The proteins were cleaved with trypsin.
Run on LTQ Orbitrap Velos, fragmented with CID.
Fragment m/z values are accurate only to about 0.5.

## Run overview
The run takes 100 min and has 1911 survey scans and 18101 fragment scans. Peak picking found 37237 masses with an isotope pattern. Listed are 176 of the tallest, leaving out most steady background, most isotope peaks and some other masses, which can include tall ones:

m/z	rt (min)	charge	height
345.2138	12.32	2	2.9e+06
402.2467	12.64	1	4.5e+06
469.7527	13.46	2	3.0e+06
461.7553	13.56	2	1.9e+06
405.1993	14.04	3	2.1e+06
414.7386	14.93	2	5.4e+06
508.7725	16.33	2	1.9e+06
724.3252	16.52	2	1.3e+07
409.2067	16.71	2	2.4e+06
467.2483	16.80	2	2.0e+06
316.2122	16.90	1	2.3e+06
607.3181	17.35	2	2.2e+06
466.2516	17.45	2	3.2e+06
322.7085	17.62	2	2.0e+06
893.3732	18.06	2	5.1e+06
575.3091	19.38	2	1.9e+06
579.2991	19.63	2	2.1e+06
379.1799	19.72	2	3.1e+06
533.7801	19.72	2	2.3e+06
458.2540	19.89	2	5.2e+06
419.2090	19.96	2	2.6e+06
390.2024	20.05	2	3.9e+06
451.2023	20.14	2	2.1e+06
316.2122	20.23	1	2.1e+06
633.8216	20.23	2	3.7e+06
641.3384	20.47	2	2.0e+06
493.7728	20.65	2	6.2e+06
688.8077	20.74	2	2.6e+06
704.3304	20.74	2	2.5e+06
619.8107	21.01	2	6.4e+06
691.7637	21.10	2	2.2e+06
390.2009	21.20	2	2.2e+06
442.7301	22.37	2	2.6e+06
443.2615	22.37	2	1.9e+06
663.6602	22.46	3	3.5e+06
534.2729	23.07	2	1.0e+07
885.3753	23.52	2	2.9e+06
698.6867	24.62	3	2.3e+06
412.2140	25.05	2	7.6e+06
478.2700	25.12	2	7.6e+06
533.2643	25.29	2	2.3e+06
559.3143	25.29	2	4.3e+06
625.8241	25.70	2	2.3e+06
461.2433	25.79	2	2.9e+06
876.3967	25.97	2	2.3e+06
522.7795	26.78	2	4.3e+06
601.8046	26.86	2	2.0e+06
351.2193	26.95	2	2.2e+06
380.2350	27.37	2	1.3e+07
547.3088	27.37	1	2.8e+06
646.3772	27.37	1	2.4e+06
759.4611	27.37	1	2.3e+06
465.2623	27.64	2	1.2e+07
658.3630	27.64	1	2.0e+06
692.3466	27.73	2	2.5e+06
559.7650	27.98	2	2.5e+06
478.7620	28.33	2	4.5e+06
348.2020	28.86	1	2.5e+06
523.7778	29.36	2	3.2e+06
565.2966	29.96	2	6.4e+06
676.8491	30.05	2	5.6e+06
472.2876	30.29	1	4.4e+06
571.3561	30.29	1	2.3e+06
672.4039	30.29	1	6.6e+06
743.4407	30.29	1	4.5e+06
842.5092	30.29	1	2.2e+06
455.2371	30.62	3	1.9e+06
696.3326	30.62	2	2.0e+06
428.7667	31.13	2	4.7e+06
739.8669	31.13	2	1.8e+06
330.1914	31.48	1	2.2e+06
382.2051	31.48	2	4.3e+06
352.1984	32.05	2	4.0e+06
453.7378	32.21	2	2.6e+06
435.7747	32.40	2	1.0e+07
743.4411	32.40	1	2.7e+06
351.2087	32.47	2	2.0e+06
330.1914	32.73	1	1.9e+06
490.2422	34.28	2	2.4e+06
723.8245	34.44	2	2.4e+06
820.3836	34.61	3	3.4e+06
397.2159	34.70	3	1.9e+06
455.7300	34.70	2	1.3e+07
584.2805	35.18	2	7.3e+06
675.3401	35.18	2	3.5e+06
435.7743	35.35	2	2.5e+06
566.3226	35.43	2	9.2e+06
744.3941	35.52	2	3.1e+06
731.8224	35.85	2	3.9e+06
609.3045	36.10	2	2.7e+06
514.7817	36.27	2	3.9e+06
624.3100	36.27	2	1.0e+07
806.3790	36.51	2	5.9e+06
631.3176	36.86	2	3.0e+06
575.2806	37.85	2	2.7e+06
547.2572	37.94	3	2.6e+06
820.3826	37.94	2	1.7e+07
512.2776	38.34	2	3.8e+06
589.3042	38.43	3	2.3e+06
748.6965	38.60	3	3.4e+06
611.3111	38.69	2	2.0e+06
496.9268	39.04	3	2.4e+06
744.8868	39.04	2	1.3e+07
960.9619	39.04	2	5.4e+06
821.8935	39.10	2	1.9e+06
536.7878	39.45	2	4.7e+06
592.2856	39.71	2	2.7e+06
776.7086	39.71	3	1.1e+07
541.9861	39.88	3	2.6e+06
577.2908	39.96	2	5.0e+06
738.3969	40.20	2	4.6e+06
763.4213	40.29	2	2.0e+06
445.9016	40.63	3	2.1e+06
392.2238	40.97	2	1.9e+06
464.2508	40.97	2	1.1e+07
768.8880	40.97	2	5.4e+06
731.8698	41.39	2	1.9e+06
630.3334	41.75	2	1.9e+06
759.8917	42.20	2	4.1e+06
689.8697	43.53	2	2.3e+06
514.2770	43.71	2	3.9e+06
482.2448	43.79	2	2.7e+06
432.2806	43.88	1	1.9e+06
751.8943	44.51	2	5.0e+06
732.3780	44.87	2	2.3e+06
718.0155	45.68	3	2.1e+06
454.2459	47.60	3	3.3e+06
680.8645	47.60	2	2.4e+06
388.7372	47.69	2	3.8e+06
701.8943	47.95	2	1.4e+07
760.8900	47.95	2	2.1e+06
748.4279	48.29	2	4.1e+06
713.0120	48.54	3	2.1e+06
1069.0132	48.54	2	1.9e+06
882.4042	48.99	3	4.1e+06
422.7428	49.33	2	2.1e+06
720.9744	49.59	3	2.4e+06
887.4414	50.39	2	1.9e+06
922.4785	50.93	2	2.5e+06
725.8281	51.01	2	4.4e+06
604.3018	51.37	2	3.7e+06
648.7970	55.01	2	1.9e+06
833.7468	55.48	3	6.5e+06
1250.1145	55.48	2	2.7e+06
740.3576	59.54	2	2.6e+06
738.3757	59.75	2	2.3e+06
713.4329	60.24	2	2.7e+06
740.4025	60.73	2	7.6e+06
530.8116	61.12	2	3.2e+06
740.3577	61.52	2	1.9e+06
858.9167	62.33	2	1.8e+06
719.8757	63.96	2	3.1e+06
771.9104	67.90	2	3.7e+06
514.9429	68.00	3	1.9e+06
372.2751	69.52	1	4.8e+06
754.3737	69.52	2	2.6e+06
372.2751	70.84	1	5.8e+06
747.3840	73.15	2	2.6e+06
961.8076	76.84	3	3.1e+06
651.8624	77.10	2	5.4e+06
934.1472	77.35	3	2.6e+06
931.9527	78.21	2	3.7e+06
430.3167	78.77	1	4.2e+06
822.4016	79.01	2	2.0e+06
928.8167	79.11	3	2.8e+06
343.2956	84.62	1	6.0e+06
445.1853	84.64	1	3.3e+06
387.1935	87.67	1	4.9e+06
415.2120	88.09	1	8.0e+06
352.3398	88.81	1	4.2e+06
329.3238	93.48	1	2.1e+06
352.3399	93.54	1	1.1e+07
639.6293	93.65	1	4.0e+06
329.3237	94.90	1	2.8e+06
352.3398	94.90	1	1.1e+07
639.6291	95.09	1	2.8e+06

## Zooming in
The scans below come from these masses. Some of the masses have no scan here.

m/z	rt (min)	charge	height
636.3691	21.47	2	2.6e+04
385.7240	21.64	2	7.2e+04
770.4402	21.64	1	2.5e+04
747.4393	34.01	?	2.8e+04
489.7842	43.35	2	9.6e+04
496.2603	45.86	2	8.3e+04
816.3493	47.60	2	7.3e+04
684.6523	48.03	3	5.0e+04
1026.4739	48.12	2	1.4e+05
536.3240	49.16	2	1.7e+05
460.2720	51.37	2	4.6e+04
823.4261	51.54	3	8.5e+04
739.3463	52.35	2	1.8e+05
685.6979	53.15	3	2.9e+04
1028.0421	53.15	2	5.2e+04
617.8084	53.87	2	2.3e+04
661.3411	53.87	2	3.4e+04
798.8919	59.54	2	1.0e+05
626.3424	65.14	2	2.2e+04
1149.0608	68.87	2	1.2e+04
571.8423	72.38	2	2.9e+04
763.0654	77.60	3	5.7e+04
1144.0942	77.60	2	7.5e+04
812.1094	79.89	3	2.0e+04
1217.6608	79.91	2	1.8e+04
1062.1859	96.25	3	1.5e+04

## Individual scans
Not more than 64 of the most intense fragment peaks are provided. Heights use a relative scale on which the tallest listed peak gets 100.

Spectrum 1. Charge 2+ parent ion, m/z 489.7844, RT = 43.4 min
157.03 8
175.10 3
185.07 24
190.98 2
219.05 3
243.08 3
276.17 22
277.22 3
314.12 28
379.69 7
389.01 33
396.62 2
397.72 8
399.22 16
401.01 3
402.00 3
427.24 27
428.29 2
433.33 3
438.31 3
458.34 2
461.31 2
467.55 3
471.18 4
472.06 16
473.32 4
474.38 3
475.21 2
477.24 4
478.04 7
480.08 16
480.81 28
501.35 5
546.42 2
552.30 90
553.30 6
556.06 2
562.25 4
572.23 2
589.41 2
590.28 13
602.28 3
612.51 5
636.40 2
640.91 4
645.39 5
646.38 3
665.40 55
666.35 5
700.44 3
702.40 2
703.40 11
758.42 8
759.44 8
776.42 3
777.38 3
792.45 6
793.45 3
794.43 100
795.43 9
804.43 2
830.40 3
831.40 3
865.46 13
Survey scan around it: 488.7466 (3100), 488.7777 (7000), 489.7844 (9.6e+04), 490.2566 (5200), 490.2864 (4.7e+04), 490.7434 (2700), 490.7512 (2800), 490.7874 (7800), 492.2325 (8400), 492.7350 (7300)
Likeliest peptide: LAEIYLTR (very high, 99%)
Peaks accounted for:
mz,ion
175.10,y1
276.17,y2
552.30,y4
665.40,y5
794.43,y6
397.72,y6 2+
865.46,y7
185.07,b2
314.12,b3
427.24,b4
590.28,b5
703.40,b6
804.43,b7
777.38,y6-NH3
572.23,b5-H2O
399.22,a4
157.03,a2 or y1-H2O
480.81,prec-H2O 2+
428.29,b4 iso1
553.30,y4 iso1
666.35,y5 iso1
795.43,y6 iso1

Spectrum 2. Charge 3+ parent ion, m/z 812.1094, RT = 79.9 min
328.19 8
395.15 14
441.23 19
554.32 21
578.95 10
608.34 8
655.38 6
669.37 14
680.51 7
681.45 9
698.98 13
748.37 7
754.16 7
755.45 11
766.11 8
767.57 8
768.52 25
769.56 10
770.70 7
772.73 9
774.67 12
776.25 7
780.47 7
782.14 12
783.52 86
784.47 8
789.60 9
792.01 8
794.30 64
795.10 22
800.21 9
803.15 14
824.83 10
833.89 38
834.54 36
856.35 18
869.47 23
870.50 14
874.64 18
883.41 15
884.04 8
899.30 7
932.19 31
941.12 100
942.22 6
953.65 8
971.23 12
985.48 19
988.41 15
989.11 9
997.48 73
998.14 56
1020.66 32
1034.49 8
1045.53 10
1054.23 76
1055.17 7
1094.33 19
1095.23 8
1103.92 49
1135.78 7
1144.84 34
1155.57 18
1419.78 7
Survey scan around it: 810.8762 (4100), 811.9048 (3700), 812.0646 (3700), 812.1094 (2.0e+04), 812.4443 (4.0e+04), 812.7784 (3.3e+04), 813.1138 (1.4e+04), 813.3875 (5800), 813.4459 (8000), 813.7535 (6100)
Likeliest peptide: DIVLLDVTPLSLGIETM[Oxidation]GGVFTK (very high, 99%)
Peaks accounted for:
mz,ion
395.15,y3
608.34,y6
755.45,y7
856.35,y8
985.48,y9
1155.57,y11
783.52,y15 2+
833.89,y16 2+
883.41,y17 2+
941.12,y18 2+
997.48,y19 2+
1054.23,y20 2+
1103.92,y21 2+
328.19,b3
441.23,b4
554.32,b5
669.37,b6
768.52,b7
869.47,b8
971.23,b19 2+
1020.66,b20 2+
1094.33,b21 2+
1144.84,b22 2+
874.64,y17-H2O 2+
932.19,y18-H2O 2+
1135.78,b22-H2O 2+
1045.53,y20-NH3 2+ or y20-H2O 2+
769.56,b7 iso1
870.50,b8 iso1

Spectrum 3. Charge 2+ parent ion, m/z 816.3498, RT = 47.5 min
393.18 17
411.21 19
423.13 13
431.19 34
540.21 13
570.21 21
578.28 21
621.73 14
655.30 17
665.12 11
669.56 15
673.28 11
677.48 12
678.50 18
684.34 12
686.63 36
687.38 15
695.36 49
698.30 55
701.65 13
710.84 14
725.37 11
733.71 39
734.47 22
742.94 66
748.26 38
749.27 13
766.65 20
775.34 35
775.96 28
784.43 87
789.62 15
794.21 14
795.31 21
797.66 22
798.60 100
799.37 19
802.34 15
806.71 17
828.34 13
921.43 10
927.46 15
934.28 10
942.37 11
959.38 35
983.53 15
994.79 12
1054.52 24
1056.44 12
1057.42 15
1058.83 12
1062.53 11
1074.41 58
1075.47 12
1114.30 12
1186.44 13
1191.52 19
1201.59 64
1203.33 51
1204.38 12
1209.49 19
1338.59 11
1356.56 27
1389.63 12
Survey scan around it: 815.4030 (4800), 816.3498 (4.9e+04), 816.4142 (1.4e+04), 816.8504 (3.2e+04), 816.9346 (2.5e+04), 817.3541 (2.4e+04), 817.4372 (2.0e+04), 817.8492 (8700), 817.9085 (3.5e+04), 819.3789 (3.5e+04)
Likeliest peptide: EISVEDFNKM[Oxidation]M[Oxidation]QE (very high, 99%)
Peaks accounted for:
mz,ion
423.13,y3
570.21,y4
698.30,y5
959.38,y7
1074.41,y8
1203.33,y9
1389.63,y11
695.36,y11 2+
673.28,b6
934.28,b8
1062.53,b9
1209.49,b10
1356.56,b11
795.31,y6-NH3
942.37,y7-NH3
1056.44,y8-H2O
1057.42,y8-NH3
1186.44,y9-NH3
411.21,b4-H2O
540.21,b5-H2O
655.30,b6-H2O
802.34,b7-H2O
1191.52,b10-H2O
1338.59,b11-H2O
742.94,b12 2+ or y12-H2O 2+
1075.47,y8 iso1
1204.38,y9 iso1

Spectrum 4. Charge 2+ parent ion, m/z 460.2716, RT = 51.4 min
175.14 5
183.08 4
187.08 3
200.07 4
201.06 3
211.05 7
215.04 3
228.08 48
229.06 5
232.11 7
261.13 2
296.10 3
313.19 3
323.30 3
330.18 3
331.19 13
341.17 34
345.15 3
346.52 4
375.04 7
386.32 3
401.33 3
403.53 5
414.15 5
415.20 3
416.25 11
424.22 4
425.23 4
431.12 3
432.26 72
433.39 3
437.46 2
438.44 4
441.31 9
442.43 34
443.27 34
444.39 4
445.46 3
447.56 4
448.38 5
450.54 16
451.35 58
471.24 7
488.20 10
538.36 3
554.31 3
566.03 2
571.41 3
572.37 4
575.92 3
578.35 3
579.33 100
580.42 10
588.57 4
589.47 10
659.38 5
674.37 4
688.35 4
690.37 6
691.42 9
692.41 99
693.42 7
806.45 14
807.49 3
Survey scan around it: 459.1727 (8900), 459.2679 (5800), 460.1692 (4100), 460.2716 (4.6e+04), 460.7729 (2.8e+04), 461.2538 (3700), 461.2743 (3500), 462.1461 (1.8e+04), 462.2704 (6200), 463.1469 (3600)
Likeliest peptide: INLFTVGR (very high, 99%)
Peaks accounted for:
mz,ion
175.14,y1
232.11,y2
331.19,y3
432.26,y4
579.33,y5
692.41,y6
806.45,y7
228.08,b2
341.17,b3
488.20,b4
589.47,b5
688.35,b6
674.37,y6-H2O
211.05,b2-NH3
323.30,b3-H2O
471.24,b4-NH3
571.41,b5-H2O
572.37,b5-NH3
200.07,a2
451.35,prec-H2O 2+
433.39,y4 iso1
580.42,y5 iso1
693.42,y6 iso1
807.49,y7 iso1

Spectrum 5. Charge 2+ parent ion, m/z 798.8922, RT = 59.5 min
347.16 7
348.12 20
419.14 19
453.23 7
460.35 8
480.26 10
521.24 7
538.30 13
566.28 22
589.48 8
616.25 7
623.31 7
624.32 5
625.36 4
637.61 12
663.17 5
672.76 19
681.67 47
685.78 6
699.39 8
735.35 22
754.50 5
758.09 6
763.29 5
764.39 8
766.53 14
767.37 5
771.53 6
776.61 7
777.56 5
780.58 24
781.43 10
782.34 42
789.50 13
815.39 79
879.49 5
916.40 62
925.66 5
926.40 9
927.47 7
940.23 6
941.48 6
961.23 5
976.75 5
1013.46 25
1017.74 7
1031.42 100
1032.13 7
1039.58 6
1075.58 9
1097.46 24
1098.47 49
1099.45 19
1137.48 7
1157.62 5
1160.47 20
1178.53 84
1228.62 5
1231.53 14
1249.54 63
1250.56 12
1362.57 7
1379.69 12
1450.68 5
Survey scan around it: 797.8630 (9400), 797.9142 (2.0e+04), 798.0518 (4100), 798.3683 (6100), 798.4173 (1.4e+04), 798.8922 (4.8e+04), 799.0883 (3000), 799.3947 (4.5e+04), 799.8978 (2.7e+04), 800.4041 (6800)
Likeliest peptide: AYIAFDTPEELEAK (very high, 99%)
Peaks accounted for:
mz,ion
347.16,y3
460.35,y4
815.39,y7
916.40,y8
1031.42,y9
1178.53,y10
1249.54,y11
681.67,y12 2+
763.29,y13 2+
348.12,b3
419.14,b4
566.28,b5
782.34,b7
879.49,b8
1137.48,b10
1379.69,b12
1450.68,b13
1013.46,y9-H2O
1160.47,y10-H2O
1231.53,y11-H2O
616.25,y11-H2O 2+
672.76,y12-H2O 2+
663.17,b6-H2O
764.39,b7-H2O
538.30,a5
589.48,y5 or y10 2+

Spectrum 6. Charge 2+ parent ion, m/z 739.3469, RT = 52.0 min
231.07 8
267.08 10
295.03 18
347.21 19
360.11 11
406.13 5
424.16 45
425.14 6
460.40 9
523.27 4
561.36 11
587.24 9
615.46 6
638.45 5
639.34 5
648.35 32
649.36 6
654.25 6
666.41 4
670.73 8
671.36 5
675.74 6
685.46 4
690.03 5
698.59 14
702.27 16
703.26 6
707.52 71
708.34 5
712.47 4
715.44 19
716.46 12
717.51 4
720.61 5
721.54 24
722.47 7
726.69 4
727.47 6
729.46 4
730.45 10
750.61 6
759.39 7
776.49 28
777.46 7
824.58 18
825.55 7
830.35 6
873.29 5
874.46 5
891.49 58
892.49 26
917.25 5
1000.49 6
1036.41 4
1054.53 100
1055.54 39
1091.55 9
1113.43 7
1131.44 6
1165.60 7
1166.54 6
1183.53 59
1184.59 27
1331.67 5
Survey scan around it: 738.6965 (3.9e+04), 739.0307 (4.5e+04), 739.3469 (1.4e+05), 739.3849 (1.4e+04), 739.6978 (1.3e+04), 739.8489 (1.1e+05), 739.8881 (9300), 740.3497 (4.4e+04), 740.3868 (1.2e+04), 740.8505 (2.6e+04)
Likeliest peptide: M[Oxidation]FEYDQSTLSLK (very high, 99%)
Peaks accounted for:
mz,ion
347.21,y3
460.40,y4
561.36,y5
648.35,y6
776.49,y7
891.49,y8
1054.53,y9
1183.53,y10
295.03,b2
424.16,b3
587.24,b4
702.27,b5
830.35,b6
917.25,b7
1131.44,b9
1331.67,b11
759.39,y7-NH3
874.46,y8-NH3
1165.60,y10-H2O
406.13,b3-H2O
1000.49,b8-H2O
1113.43,b9-H2O
267.08,a2
730.45,prec-H2O 2+
425.14,b3 iso1
649.36,y6 iso1
703.26,b5 iso1
777.46,y7 iso1
892.49,y8 iso1
1055.54,y9 iso1
1184.59,y10 iso1

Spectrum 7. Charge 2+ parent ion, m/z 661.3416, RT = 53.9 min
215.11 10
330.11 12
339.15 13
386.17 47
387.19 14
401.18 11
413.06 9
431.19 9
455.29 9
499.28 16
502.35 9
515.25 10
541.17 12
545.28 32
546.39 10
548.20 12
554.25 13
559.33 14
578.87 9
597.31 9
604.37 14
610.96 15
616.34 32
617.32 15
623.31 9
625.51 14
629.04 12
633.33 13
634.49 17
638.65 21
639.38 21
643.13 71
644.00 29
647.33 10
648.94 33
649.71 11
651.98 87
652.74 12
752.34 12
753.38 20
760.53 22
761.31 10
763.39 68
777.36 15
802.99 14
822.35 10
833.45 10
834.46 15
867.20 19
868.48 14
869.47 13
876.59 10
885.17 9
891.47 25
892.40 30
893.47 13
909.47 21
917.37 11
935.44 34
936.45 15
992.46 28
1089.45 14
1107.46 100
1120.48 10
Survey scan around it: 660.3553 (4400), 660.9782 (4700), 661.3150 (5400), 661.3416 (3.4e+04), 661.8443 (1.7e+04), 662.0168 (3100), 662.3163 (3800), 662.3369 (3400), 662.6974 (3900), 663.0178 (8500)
Likeliest peptide: TIDTQFNDLVR (very high, 99%)
Peaks accounted for:
mz,ion
502.35,y4
616.34,y5
763.39,y6
891.47,y7
992.46,y8
1107.46,y9
554.25,y9 2+
610.96,y10 2+
215.11,b2
330.11,b3
431.19,b4
559.33,b5
935.44,b8
545.28,y9-H2O 2+
541.17,b5-H2O
917.37,b8-H2O
651.98,prec-H2O 2+
617.32,y5 iso1
936.45,b8 iso1

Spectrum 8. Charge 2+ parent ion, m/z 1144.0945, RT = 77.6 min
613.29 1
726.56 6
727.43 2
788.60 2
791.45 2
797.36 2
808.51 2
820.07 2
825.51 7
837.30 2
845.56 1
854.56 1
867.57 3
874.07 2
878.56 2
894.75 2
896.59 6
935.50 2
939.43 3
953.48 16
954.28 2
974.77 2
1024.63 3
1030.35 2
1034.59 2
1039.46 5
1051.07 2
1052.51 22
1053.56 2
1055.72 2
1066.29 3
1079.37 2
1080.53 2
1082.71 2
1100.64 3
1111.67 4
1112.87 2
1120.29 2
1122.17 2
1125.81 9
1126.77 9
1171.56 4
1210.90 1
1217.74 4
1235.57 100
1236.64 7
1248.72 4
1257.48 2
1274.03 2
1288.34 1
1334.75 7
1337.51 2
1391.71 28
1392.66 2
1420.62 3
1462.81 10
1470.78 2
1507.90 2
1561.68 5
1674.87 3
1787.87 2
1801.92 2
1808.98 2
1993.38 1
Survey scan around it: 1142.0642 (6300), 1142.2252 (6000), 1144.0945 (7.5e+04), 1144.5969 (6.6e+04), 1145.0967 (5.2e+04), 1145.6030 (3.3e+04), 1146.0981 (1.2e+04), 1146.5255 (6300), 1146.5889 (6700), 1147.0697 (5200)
Likeliest peptide: DGDLVIIVAGVPVGDSGTTNLM[Oxidation]K (high, 90%)
Peaks accounted for:
mz,ion
867.57,y8
1039.46,y10
1235.57,y12
1334.75,y13
1391.71,y14
1462.81,y15
1561.68,y16
1674.87,y17
1787.87,y18
726.56,b7
825.51,b8
896.59,b9
953.48,b10
1052.51,b11
1248.72,b13
1420.62,b15
1217.74,y12-H2O
935.50,b10-H2O
1034.59,b11-H2O
1024.63,a11
727.43,b7 iso1
1053.56,b11 iso1
1236.64,y12 iso1
1392.66,y14 iso1

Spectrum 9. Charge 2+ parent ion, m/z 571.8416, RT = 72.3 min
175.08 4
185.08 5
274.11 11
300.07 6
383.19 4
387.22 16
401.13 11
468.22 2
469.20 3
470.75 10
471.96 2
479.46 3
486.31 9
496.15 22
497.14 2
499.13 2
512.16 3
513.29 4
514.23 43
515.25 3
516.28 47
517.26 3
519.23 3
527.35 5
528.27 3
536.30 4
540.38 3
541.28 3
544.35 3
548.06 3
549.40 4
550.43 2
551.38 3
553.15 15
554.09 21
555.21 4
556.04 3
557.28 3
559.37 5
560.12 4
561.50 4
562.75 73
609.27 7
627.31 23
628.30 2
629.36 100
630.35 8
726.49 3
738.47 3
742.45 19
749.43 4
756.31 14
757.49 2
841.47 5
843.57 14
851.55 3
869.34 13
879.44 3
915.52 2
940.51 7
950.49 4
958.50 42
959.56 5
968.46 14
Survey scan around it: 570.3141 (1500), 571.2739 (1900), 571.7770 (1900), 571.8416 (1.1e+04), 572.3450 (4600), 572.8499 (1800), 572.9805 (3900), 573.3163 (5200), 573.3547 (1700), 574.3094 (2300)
Likeliest peptide: ALDTLLEIVR (very high, 99%)
Peaks accounted for:
mz,ion
175.08,y1
274.11,y2
387.22,y3
516.28,y4
629.36,y5
742.45,y6
843.57,y7
958.50,y8
536.30,y9 2+
185.08,b2
300.07,b3
401.13,b4
514.23,b5
627.31,b6
756.31,b7
869.34,b8
968.46,b9
470.75,y8-H2O 2+
383.19,b4-H2O
496.15,b5-H2O
609.27,b6-H2O
950.49,b9-H2O
486.31,a5
841.47,a8
562.75,prec-H2O 2+
497.14,b5-H2O iso1
515.25,b5 iso1
517.26,y4 iso1
628.30,b6 iso1
630.35,y5 iso1
757.49,b7 iso1
959.56,y8 iso1

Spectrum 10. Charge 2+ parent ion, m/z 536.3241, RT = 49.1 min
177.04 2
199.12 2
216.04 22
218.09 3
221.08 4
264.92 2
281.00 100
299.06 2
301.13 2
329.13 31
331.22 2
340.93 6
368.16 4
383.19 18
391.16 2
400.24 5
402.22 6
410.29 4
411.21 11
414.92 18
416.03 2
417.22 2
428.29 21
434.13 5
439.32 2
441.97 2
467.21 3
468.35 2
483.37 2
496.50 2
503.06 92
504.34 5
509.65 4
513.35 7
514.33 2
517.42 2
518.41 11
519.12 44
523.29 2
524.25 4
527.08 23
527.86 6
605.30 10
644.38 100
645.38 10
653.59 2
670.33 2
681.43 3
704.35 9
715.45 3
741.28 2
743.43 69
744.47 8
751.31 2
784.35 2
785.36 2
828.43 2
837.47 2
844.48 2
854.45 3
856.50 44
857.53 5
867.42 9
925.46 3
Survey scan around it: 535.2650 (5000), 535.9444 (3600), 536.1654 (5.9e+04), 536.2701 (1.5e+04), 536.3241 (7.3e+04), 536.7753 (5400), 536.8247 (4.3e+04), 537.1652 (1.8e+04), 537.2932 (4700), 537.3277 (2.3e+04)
Likeliest peptide: TNLVIEAIAK (very high, 99%)
Peaks accounted for:
mz,ion
218.09,y2
331.22,y3
402.22,y4
644.38,y6
743.43,y7
856.50,y8
216.04,b2
329.13,b3
428.29,b4
670.33,b6
741.28,b7
854.45,b8
925.46,b9
410.29,b4-H2O
411.21,b4-NH3
523.29,b5-H2O
524.25,b5-NH3
301.13,a3
400.24,a4
527.08,prec-H2O 2+
645.38,y6 iso1
744.47,y7 iso1
857.53,y8 iso1

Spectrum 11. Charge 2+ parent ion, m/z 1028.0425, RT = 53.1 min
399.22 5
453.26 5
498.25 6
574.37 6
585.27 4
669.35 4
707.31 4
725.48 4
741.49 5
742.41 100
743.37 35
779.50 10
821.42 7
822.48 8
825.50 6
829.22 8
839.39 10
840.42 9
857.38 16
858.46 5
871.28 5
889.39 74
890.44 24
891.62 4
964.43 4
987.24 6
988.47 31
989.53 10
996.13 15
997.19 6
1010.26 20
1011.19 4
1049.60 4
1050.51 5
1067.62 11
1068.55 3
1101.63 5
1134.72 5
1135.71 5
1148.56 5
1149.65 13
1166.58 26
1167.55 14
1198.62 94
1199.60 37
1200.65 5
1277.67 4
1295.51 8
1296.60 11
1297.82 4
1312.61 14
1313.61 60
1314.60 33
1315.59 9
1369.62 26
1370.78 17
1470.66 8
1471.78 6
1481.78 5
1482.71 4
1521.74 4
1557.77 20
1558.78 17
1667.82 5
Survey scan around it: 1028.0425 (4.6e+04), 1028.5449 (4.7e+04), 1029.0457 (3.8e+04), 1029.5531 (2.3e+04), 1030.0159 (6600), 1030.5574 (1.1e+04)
Likeliest peptide: GLEVVSTGNPIVM[Oxidation]PAGEQIK (very high, 99%)
Peaks accounted for:
mz,ion
574.37,y5
742.41,y7
889.39,y8
988.47,y9
1101.63,y10
1198.62,y11
1312.61,y12
1369.62,y13
1470.66,y14
1557.77,y15
779.50,y15 2+
399.22,b4
498.25,b5
585.27,b6
857.38,b9
1067.62,b11
1166.58,b12
1313.61,b13
1481.78,b15
1667.82,b17
669.35,b7-NH3
839.39,b9-H2O
1049.60,b11-H2O
1050.51,b11-NH3
1148.56,b12-H2O
1149.65,b12-NH3
1296.60,b13-NH3
1521.74,b16-NH3
858.46,b9 iso1
890.44,y8 iso1
989.53,y9 iso1
1068.55,b11 iso1
1167.55,b12 iso1
1199.60,y11 iso1
1314.60,b13 iso1
1370.78,y13 iso1
1471.78,y14 iso1
1482.71,b15 iso1
1558.78,y15 iso1

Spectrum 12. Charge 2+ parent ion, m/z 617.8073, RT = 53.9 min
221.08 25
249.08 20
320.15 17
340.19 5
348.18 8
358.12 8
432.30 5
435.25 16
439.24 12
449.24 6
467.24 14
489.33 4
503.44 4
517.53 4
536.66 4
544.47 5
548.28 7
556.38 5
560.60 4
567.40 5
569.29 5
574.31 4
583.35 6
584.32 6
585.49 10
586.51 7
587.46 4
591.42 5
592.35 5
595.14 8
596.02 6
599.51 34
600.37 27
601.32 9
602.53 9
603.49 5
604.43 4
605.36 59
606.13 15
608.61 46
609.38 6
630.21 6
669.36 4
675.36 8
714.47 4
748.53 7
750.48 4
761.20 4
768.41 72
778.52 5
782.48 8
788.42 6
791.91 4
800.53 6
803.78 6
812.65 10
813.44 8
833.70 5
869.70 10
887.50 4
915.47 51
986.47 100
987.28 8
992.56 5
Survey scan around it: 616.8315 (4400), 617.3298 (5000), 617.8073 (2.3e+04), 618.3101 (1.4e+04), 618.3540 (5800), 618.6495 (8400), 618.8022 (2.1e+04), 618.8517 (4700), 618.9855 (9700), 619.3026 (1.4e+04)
Likeliest peptide: TFAFYGLSGSGK (very high, 99%)
Peaks accounted for:
mz,ion
348.18,y4
435.25,y5
548.28,y6
605.36,y7
768.41,y8
915.47,y9
986.47,y10
567.40,y11 2+
249.08,b2
320.15,b3
467.24,b4
630.21,b5
800.53,b7
887.50,b8
750.48,y8-H2O
449.24,b4-H2O
669.36,b6-H2O
782.48,b7-H2O
221.08,a2
439.24,a4
608.61,prec-H2O 2+
987.28,y10 iso1

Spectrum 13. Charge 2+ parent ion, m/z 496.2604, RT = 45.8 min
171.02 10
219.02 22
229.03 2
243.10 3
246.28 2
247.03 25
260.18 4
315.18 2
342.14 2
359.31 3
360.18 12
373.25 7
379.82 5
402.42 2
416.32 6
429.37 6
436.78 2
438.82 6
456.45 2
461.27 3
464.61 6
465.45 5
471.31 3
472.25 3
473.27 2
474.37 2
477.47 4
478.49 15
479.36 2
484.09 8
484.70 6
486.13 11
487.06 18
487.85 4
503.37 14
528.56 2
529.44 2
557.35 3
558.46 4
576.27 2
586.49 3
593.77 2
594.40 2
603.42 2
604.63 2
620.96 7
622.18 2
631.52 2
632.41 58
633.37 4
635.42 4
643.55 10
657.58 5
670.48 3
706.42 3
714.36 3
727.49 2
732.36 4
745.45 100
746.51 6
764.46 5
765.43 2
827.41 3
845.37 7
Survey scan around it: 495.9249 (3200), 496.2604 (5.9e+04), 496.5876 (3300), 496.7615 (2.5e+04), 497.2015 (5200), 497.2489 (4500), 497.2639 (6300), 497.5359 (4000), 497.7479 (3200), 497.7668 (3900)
Likeliest peptide: DMLESGVIK (very high, 99%)
Peaks accounted for:
mz,ion
260.18,y2
359.31,y3
416.32,y4
503.37,y5
632.41,y6
745.45,y7
247.03,b2
360.18,b3
576.27,b5
732.36,b7
845.37,b8
727.49,y7-H2O
229.03,b2-H2O
342.14,b3-H2O
471.31,b4-H2O
714.36,b7-H2O
827.41,b8-H2O
219.02,a2
461.27,a4
487.06,prec-H2O 2+
746.51,y7 iso1

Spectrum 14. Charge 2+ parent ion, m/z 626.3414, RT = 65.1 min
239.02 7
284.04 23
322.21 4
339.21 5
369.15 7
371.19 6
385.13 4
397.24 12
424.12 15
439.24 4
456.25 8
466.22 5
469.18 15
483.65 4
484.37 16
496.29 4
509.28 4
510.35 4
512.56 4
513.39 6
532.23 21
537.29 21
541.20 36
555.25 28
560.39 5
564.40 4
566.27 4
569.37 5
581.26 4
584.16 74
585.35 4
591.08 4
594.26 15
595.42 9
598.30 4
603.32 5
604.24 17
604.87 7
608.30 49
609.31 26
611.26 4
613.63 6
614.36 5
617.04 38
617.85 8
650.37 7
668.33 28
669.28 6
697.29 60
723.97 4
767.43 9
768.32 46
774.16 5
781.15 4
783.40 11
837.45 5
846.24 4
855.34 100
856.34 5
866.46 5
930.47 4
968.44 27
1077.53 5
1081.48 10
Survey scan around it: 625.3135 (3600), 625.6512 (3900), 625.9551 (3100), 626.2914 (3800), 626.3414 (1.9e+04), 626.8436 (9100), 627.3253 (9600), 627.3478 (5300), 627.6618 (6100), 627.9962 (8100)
Likeliest peptide: AVLLSALDFM[Oxidation]R (very high, 99%)
Peaks accounted for:
mz,ion
322.21,y2
469.18,y3
584.16,y4
697.29,y5
768.32,y6
855.34,y7
968.44,y8
1081.48,y9
541.20,y9 2+
284.04,b3
397.24,b4
484.37,b5
555.25,b6
668.33,b7
783.40,b8
930.47,b9
1077.53,b10
566.27,y4-H2O
532.23,y9-H2O 2+
466.22,b5-H2O
537.29,b6-H2O
650.37,b7-H2O
369.15,a4
456.25,a5
617.04,prec-H2O 2+
585.35,y4 iso1
669.28,b7 iso1
856.34,y7 iso1

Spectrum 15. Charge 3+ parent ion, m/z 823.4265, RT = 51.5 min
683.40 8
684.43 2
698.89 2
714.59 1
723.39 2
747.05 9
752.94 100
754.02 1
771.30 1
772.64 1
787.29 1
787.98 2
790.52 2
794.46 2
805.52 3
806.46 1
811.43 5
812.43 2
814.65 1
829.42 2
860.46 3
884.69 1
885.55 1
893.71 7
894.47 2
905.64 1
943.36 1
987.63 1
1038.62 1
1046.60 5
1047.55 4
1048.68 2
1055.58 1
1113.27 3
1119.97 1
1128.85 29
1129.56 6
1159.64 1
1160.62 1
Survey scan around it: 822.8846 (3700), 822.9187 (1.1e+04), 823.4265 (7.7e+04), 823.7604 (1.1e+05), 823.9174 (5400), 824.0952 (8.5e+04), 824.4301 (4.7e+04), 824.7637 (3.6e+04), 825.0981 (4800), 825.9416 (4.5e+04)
Likeliest peptide: VLPDAYNEAVKETNIQPVDQPK (high, 90%)
Peaks accounted for:
mz,ion
683.40,y6
811.43,y7
1128.85,y20 2+
752.94,y20 3+
893.71,b16 2+
1113.27,b20 2+
794.46,y7-NH3
747.05,y20-H2O 3+ or y20-NH3 3+
684.43,y6 iso1
812.43,y7 iso1

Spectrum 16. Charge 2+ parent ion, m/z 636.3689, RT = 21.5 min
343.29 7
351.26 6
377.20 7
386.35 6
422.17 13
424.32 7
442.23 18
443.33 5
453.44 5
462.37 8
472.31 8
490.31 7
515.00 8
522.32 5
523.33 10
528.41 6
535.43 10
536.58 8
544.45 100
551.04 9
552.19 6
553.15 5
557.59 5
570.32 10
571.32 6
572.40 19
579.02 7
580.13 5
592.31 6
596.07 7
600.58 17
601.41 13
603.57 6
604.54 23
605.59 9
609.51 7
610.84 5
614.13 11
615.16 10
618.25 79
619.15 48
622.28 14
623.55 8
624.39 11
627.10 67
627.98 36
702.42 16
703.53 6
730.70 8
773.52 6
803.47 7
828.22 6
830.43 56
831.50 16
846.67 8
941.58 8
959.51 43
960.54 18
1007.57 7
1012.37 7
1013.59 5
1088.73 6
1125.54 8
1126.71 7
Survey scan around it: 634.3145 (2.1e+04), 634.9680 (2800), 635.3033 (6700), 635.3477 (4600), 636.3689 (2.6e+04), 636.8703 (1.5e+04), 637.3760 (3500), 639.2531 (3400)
Likeliest peptide: AIKEGAGNASLIK (very high, 99%)
Peaks accounted for:
mz,ion
702.42,y7
773.52,y8
830.43,y9
959.51,y10
544.45,y11 2+
442.23,b4
570.32,b6
1125.54,b12
941.58,y10-H2O
535.43,y11-H2O 2+
424.32,b4-H2O
627.10,prec-H2O 2+
703.53,y7 iso1
831.50,y9 iso1
960.54,y10 iso1
1126.71,b12 iso1

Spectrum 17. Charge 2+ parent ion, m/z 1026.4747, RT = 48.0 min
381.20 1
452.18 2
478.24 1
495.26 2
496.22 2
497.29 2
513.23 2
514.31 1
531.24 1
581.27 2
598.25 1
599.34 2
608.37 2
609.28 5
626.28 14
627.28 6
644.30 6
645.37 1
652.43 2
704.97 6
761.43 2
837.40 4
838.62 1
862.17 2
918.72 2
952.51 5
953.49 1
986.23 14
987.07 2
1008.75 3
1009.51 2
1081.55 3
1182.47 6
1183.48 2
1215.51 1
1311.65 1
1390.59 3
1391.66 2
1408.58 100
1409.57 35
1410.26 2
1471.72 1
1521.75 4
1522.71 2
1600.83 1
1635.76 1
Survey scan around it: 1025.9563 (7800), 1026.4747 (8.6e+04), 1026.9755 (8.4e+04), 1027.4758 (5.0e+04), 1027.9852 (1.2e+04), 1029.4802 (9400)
Likeliest peptide: ESISNIPETEN[Deamidated]GQAEAFSK (very high, 99%)
Peaks accounted for:
mz,ion
381.20,y3
452.18,y4
581.27,y5
652.43,y6
837.40,y8
952.51,y9
1081.55,y10
1182.47,y11
1408.58,y13
704.97,y13 2+
1521.75,y14
862.17,y16 2+
531.24,b5
644.30,b6
1215.51,b11
1390.59,y13-H2O
513.23,b5-H2O
626.28,b6-H2O
645.37,b6 iso1
1183.48,y11 iso1
1409.57,y13 iso1
1522.71,y14 iso1

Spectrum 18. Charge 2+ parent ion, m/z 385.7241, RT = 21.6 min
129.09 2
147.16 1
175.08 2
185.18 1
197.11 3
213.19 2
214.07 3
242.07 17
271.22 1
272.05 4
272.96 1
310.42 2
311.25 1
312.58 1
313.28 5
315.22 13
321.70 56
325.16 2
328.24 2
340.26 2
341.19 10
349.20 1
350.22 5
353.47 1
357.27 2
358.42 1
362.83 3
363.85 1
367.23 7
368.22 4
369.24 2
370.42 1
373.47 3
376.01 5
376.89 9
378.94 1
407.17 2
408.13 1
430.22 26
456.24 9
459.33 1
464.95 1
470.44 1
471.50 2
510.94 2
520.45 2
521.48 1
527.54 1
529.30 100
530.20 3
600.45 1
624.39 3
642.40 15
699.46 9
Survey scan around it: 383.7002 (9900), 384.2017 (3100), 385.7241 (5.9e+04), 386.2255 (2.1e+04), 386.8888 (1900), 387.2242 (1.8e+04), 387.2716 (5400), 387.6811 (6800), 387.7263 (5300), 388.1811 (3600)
Likeliest peptide: AGIVDPAK (very high, 99%)
Peaks accounted for:
mz,ion
315.22,y3
430.22,y4
529.30,y5
642.40,y6
321.70,y6 2+
699.46,y7
350.22,y7 2+
242.07,b3
341.19,b4
456.24,b5
214.07,a3
376.89,prec-H2O 2+
530.20,y5 iso1

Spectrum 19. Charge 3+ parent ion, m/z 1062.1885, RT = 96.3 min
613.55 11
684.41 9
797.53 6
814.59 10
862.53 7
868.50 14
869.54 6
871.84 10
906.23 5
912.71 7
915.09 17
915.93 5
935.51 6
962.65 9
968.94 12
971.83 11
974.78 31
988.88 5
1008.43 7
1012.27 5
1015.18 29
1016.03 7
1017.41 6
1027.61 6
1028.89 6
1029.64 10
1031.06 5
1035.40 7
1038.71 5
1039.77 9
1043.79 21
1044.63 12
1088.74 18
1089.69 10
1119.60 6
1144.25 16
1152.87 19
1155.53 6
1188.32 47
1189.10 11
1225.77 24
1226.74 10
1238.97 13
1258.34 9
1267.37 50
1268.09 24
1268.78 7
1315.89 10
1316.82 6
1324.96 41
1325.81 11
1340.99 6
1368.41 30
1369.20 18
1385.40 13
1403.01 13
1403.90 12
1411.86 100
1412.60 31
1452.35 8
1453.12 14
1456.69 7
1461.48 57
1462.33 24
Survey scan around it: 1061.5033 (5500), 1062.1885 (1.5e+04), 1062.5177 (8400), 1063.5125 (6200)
Likeliest peptide: VYVSSDGTAQFSISNSAEDPFIAIHAESKL at M+1 (very high, 98%)
Peaks accounted for:
mz,ion
684.41,y6
797.53,y7
868.50,y8
1225.77,y11
613.55,y11 2+
814.59,y15 2+
871.84,y16 2+
915.09,y17 2+
971.83,y18 2+
1015.18,y19 2+
1088.74,y20 2+
1152.87,y21 2+
1188.32,y22 2+
1238.97,y23 2+
1267.37,y24 2+
1324.96,y25 2+
1368.41,y26 2+
912.71,y26 3+
1411.86,y27 2+
1461.48,y28 2+
974.78,y28 3+
1008.43,b10
1155.53,b11
962.65,y18-H2O 2+
1258.34,y24-H2O 2+
1452.35,y28-H2O 2+
869.54,y8 iso1
1226.74,y11 iso1

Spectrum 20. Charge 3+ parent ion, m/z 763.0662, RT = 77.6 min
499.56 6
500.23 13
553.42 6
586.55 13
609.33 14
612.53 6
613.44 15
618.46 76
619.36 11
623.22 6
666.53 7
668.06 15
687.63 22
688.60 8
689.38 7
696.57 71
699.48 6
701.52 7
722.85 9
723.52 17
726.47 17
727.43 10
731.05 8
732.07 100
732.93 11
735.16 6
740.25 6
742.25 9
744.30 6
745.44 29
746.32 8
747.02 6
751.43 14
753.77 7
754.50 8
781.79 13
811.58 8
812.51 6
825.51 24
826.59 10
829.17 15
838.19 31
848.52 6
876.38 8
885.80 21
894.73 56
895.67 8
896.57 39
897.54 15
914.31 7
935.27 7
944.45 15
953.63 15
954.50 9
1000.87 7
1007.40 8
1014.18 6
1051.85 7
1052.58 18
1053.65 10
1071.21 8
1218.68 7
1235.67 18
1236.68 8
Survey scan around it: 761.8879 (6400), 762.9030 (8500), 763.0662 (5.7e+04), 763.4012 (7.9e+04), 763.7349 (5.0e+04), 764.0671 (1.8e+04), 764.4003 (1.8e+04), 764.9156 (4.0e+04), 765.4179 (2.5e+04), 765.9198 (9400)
The same neutral mass as scan 8, at another charge and at about the same time. Recurring here: scan 8's b7, b8, b9, b10, b11 and y12.
Likeliest peptide: DGDLVIIVAGVPVGDSGTTNLM[Oxidation]K (high, 90%)
Peaks accounted for:
mz,ion
723.52,y6
1235.67,y12
618.46,y12 2+
668.06,y13 2+
696.57,y14 2+
732.07,y15 2+
781.79,y16 2+
838.19,y17 2+
894.73,y18 2+
944.45,y19 2+
500.23,b5
613.44,b6
726.47,b7
825.51,b8
896.57,b9
953.63,b10
1052.58,b11
754.50,b16 2+
1071.21,b22 2+
1218.68,y12-NH3
609.33,y12-H2O 2+
829.17,y17-H2O 2+
745.44,b16-H2O 2+
727.43,b7 iso1
826.59,b8 iso1
897.54,b9 iso1
954.50,b10 iso1
1053.65,b11 iso1
1236.68,y12 iso1

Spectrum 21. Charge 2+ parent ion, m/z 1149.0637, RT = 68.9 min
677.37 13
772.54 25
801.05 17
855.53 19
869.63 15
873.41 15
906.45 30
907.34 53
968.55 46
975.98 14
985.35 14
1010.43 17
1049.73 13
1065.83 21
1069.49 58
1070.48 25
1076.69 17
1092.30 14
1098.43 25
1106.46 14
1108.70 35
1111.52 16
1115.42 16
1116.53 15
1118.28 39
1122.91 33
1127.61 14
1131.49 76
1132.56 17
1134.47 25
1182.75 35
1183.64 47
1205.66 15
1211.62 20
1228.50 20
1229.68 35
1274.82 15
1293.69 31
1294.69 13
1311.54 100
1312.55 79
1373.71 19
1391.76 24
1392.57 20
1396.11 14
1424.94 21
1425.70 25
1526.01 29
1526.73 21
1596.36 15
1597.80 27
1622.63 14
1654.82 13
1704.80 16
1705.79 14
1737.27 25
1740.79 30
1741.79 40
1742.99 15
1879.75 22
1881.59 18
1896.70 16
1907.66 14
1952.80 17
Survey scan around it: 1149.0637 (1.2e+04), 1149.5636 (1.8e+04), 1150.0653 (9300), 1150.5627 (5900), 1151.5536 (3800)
Likeliest peptide: DTLAGVSGATIELYETDGSAGAAK (high, 90%)
Peaks accounted for:
mz,ion
906.45,y10
1069.49,y11
1182.75,y12
1311.54,y13
1424.94,y14
1526.01,y15
1740.79,y18
772.54,b9
873.41,b10
1115.42,b12
1228.50,b13
1391.76,b14
855.53,b10-H2O
968.55,b11-H2O
1373.71,b14-H2O
1070.48,y11 iso1
1312.55,y13 iso1
1392.57,b14 iso1

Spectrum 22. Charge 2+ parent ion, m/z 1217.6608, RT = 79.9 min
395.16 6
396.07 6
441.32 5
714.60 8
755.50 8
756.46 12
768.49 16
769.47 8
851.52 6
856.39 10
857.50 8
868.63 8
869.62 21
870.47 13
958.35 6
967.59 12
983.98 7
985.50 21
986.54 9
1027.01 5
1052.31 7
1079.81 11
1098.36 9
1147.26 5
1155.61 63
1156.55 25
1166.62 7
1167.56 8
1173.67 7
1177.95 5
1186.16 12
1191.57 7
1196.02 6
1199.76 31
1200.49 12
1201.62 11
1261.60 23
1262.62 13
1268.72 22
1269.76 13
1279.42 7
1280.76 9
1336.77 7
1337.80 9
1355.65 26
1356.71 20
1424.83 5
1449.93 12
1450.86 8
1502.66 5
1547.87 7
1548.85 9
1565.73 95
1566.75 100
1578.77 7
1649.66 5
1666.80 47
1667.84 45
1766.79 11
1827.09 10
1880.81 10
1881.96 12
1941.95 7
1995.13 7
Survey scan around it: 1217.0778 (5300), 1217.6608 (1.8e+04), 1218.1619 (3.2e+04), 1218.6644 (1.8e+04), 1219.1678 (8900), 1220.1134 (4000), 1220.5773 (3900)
Same neutral mass as scan 2, in a different charge state and at about the same time. Shared peaks include that scan's b4, b7, b8, y3, y7, y8, y9 and y11.
Likeliest peptide: DIVLLDVTPLSLGIETM[Oxidation]GGVFTK (very high, 99%)
Peaks accounted for:
mz,ion
395.16,y3
755.50,y7
856.39,y8
985.50,y9
1098.36,y10
1155.61,y11
1268.72,y12
1355.65,y13
1565.73,y15
1666.80,y16
1880.81,y18
441.32,b4
768.49,b7
869.62,b8
1079.81,b10
1166.62,b11
1336.77,b13
1449.93,b14
1578.77,b15
1827.09,b17
967.59,y9-H2O
1337.80,y13-H2O
1547.87,y15-H2O
1548.85,y15-NH3
851.52,b8-H2O
1261.60,b12-H2O
769.47,b7 iso1
870.47,b8 iso1
986.54,y9 iso1
1156.55,y11 iso1
1262.62,b12-H2O iso1
1269.76,y12 iso1
1356.71,y13 iso1
1450.86,b14 iso1
1566.75,y15 iso1
1667.84,y16 iso1
1881.96,y18 iso1

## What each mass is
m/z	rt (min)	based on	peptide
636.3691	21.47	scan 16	AIKEGAGNASLIK
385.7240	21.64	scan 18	AGIVDPAK
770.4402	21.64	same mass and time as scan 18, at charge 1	AGIVDPAK
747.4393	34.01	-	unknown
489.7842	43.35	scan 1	LAEIYLTR
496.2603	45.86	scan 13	DMLESGVIK
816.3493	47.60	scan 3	EISVEDFNKM[Oxidation]M[Oxidation]QE
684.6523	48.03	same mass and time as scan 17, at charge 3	ESISNIPETEN[Deamidated]GQAEAFSK
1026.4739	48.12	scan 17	ESISNIPETEN[Deamidated]GQAEAFSK
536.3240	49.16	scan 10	TNLVIEAIAK
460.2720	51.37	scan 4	INLFTVGR
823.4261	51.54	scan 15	VLPDAYNEAVKETNIQPVDQPK
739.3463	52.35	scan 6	M[Oxidation]FEYDQSTLSLK
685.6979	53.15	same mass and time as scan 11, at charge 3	GLEVVSTGNPIVM[Oxidation]PAGEQIK
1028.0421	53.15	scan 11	GLEVVSTGNPIVM[Oxidation]PAGEQIK
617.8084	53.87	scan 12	TFAFYGLSGSGK
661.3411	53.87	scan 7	TIDTQFNDLVR
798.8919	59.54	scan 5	AYIAFDTPEELEAK
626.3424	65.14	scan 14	AVLLSALDFM[Oxidation]R
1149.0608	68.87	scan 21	DTLAGVSGATIELYETDGSAGAAK
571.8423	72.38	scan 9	ALDTLLEIVR
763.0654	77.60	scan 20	DGDLVIIVAGVPVGDSGTTNLM[Oxidation]K
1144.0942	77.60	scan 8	DGDLVIIVAGVPVGDSGTTNLM[Oxidation]K
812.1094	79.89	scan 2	DIVLLDVTPLSLGIETM[Oxidation]GGVFTK
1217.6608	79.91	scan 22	DIVLLDVTPLSLGIETM[Oxidation]GGVFTK
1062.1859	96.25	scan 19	VYVSSDGTAQFSISNSAEDPFIAIHAESKL at M+1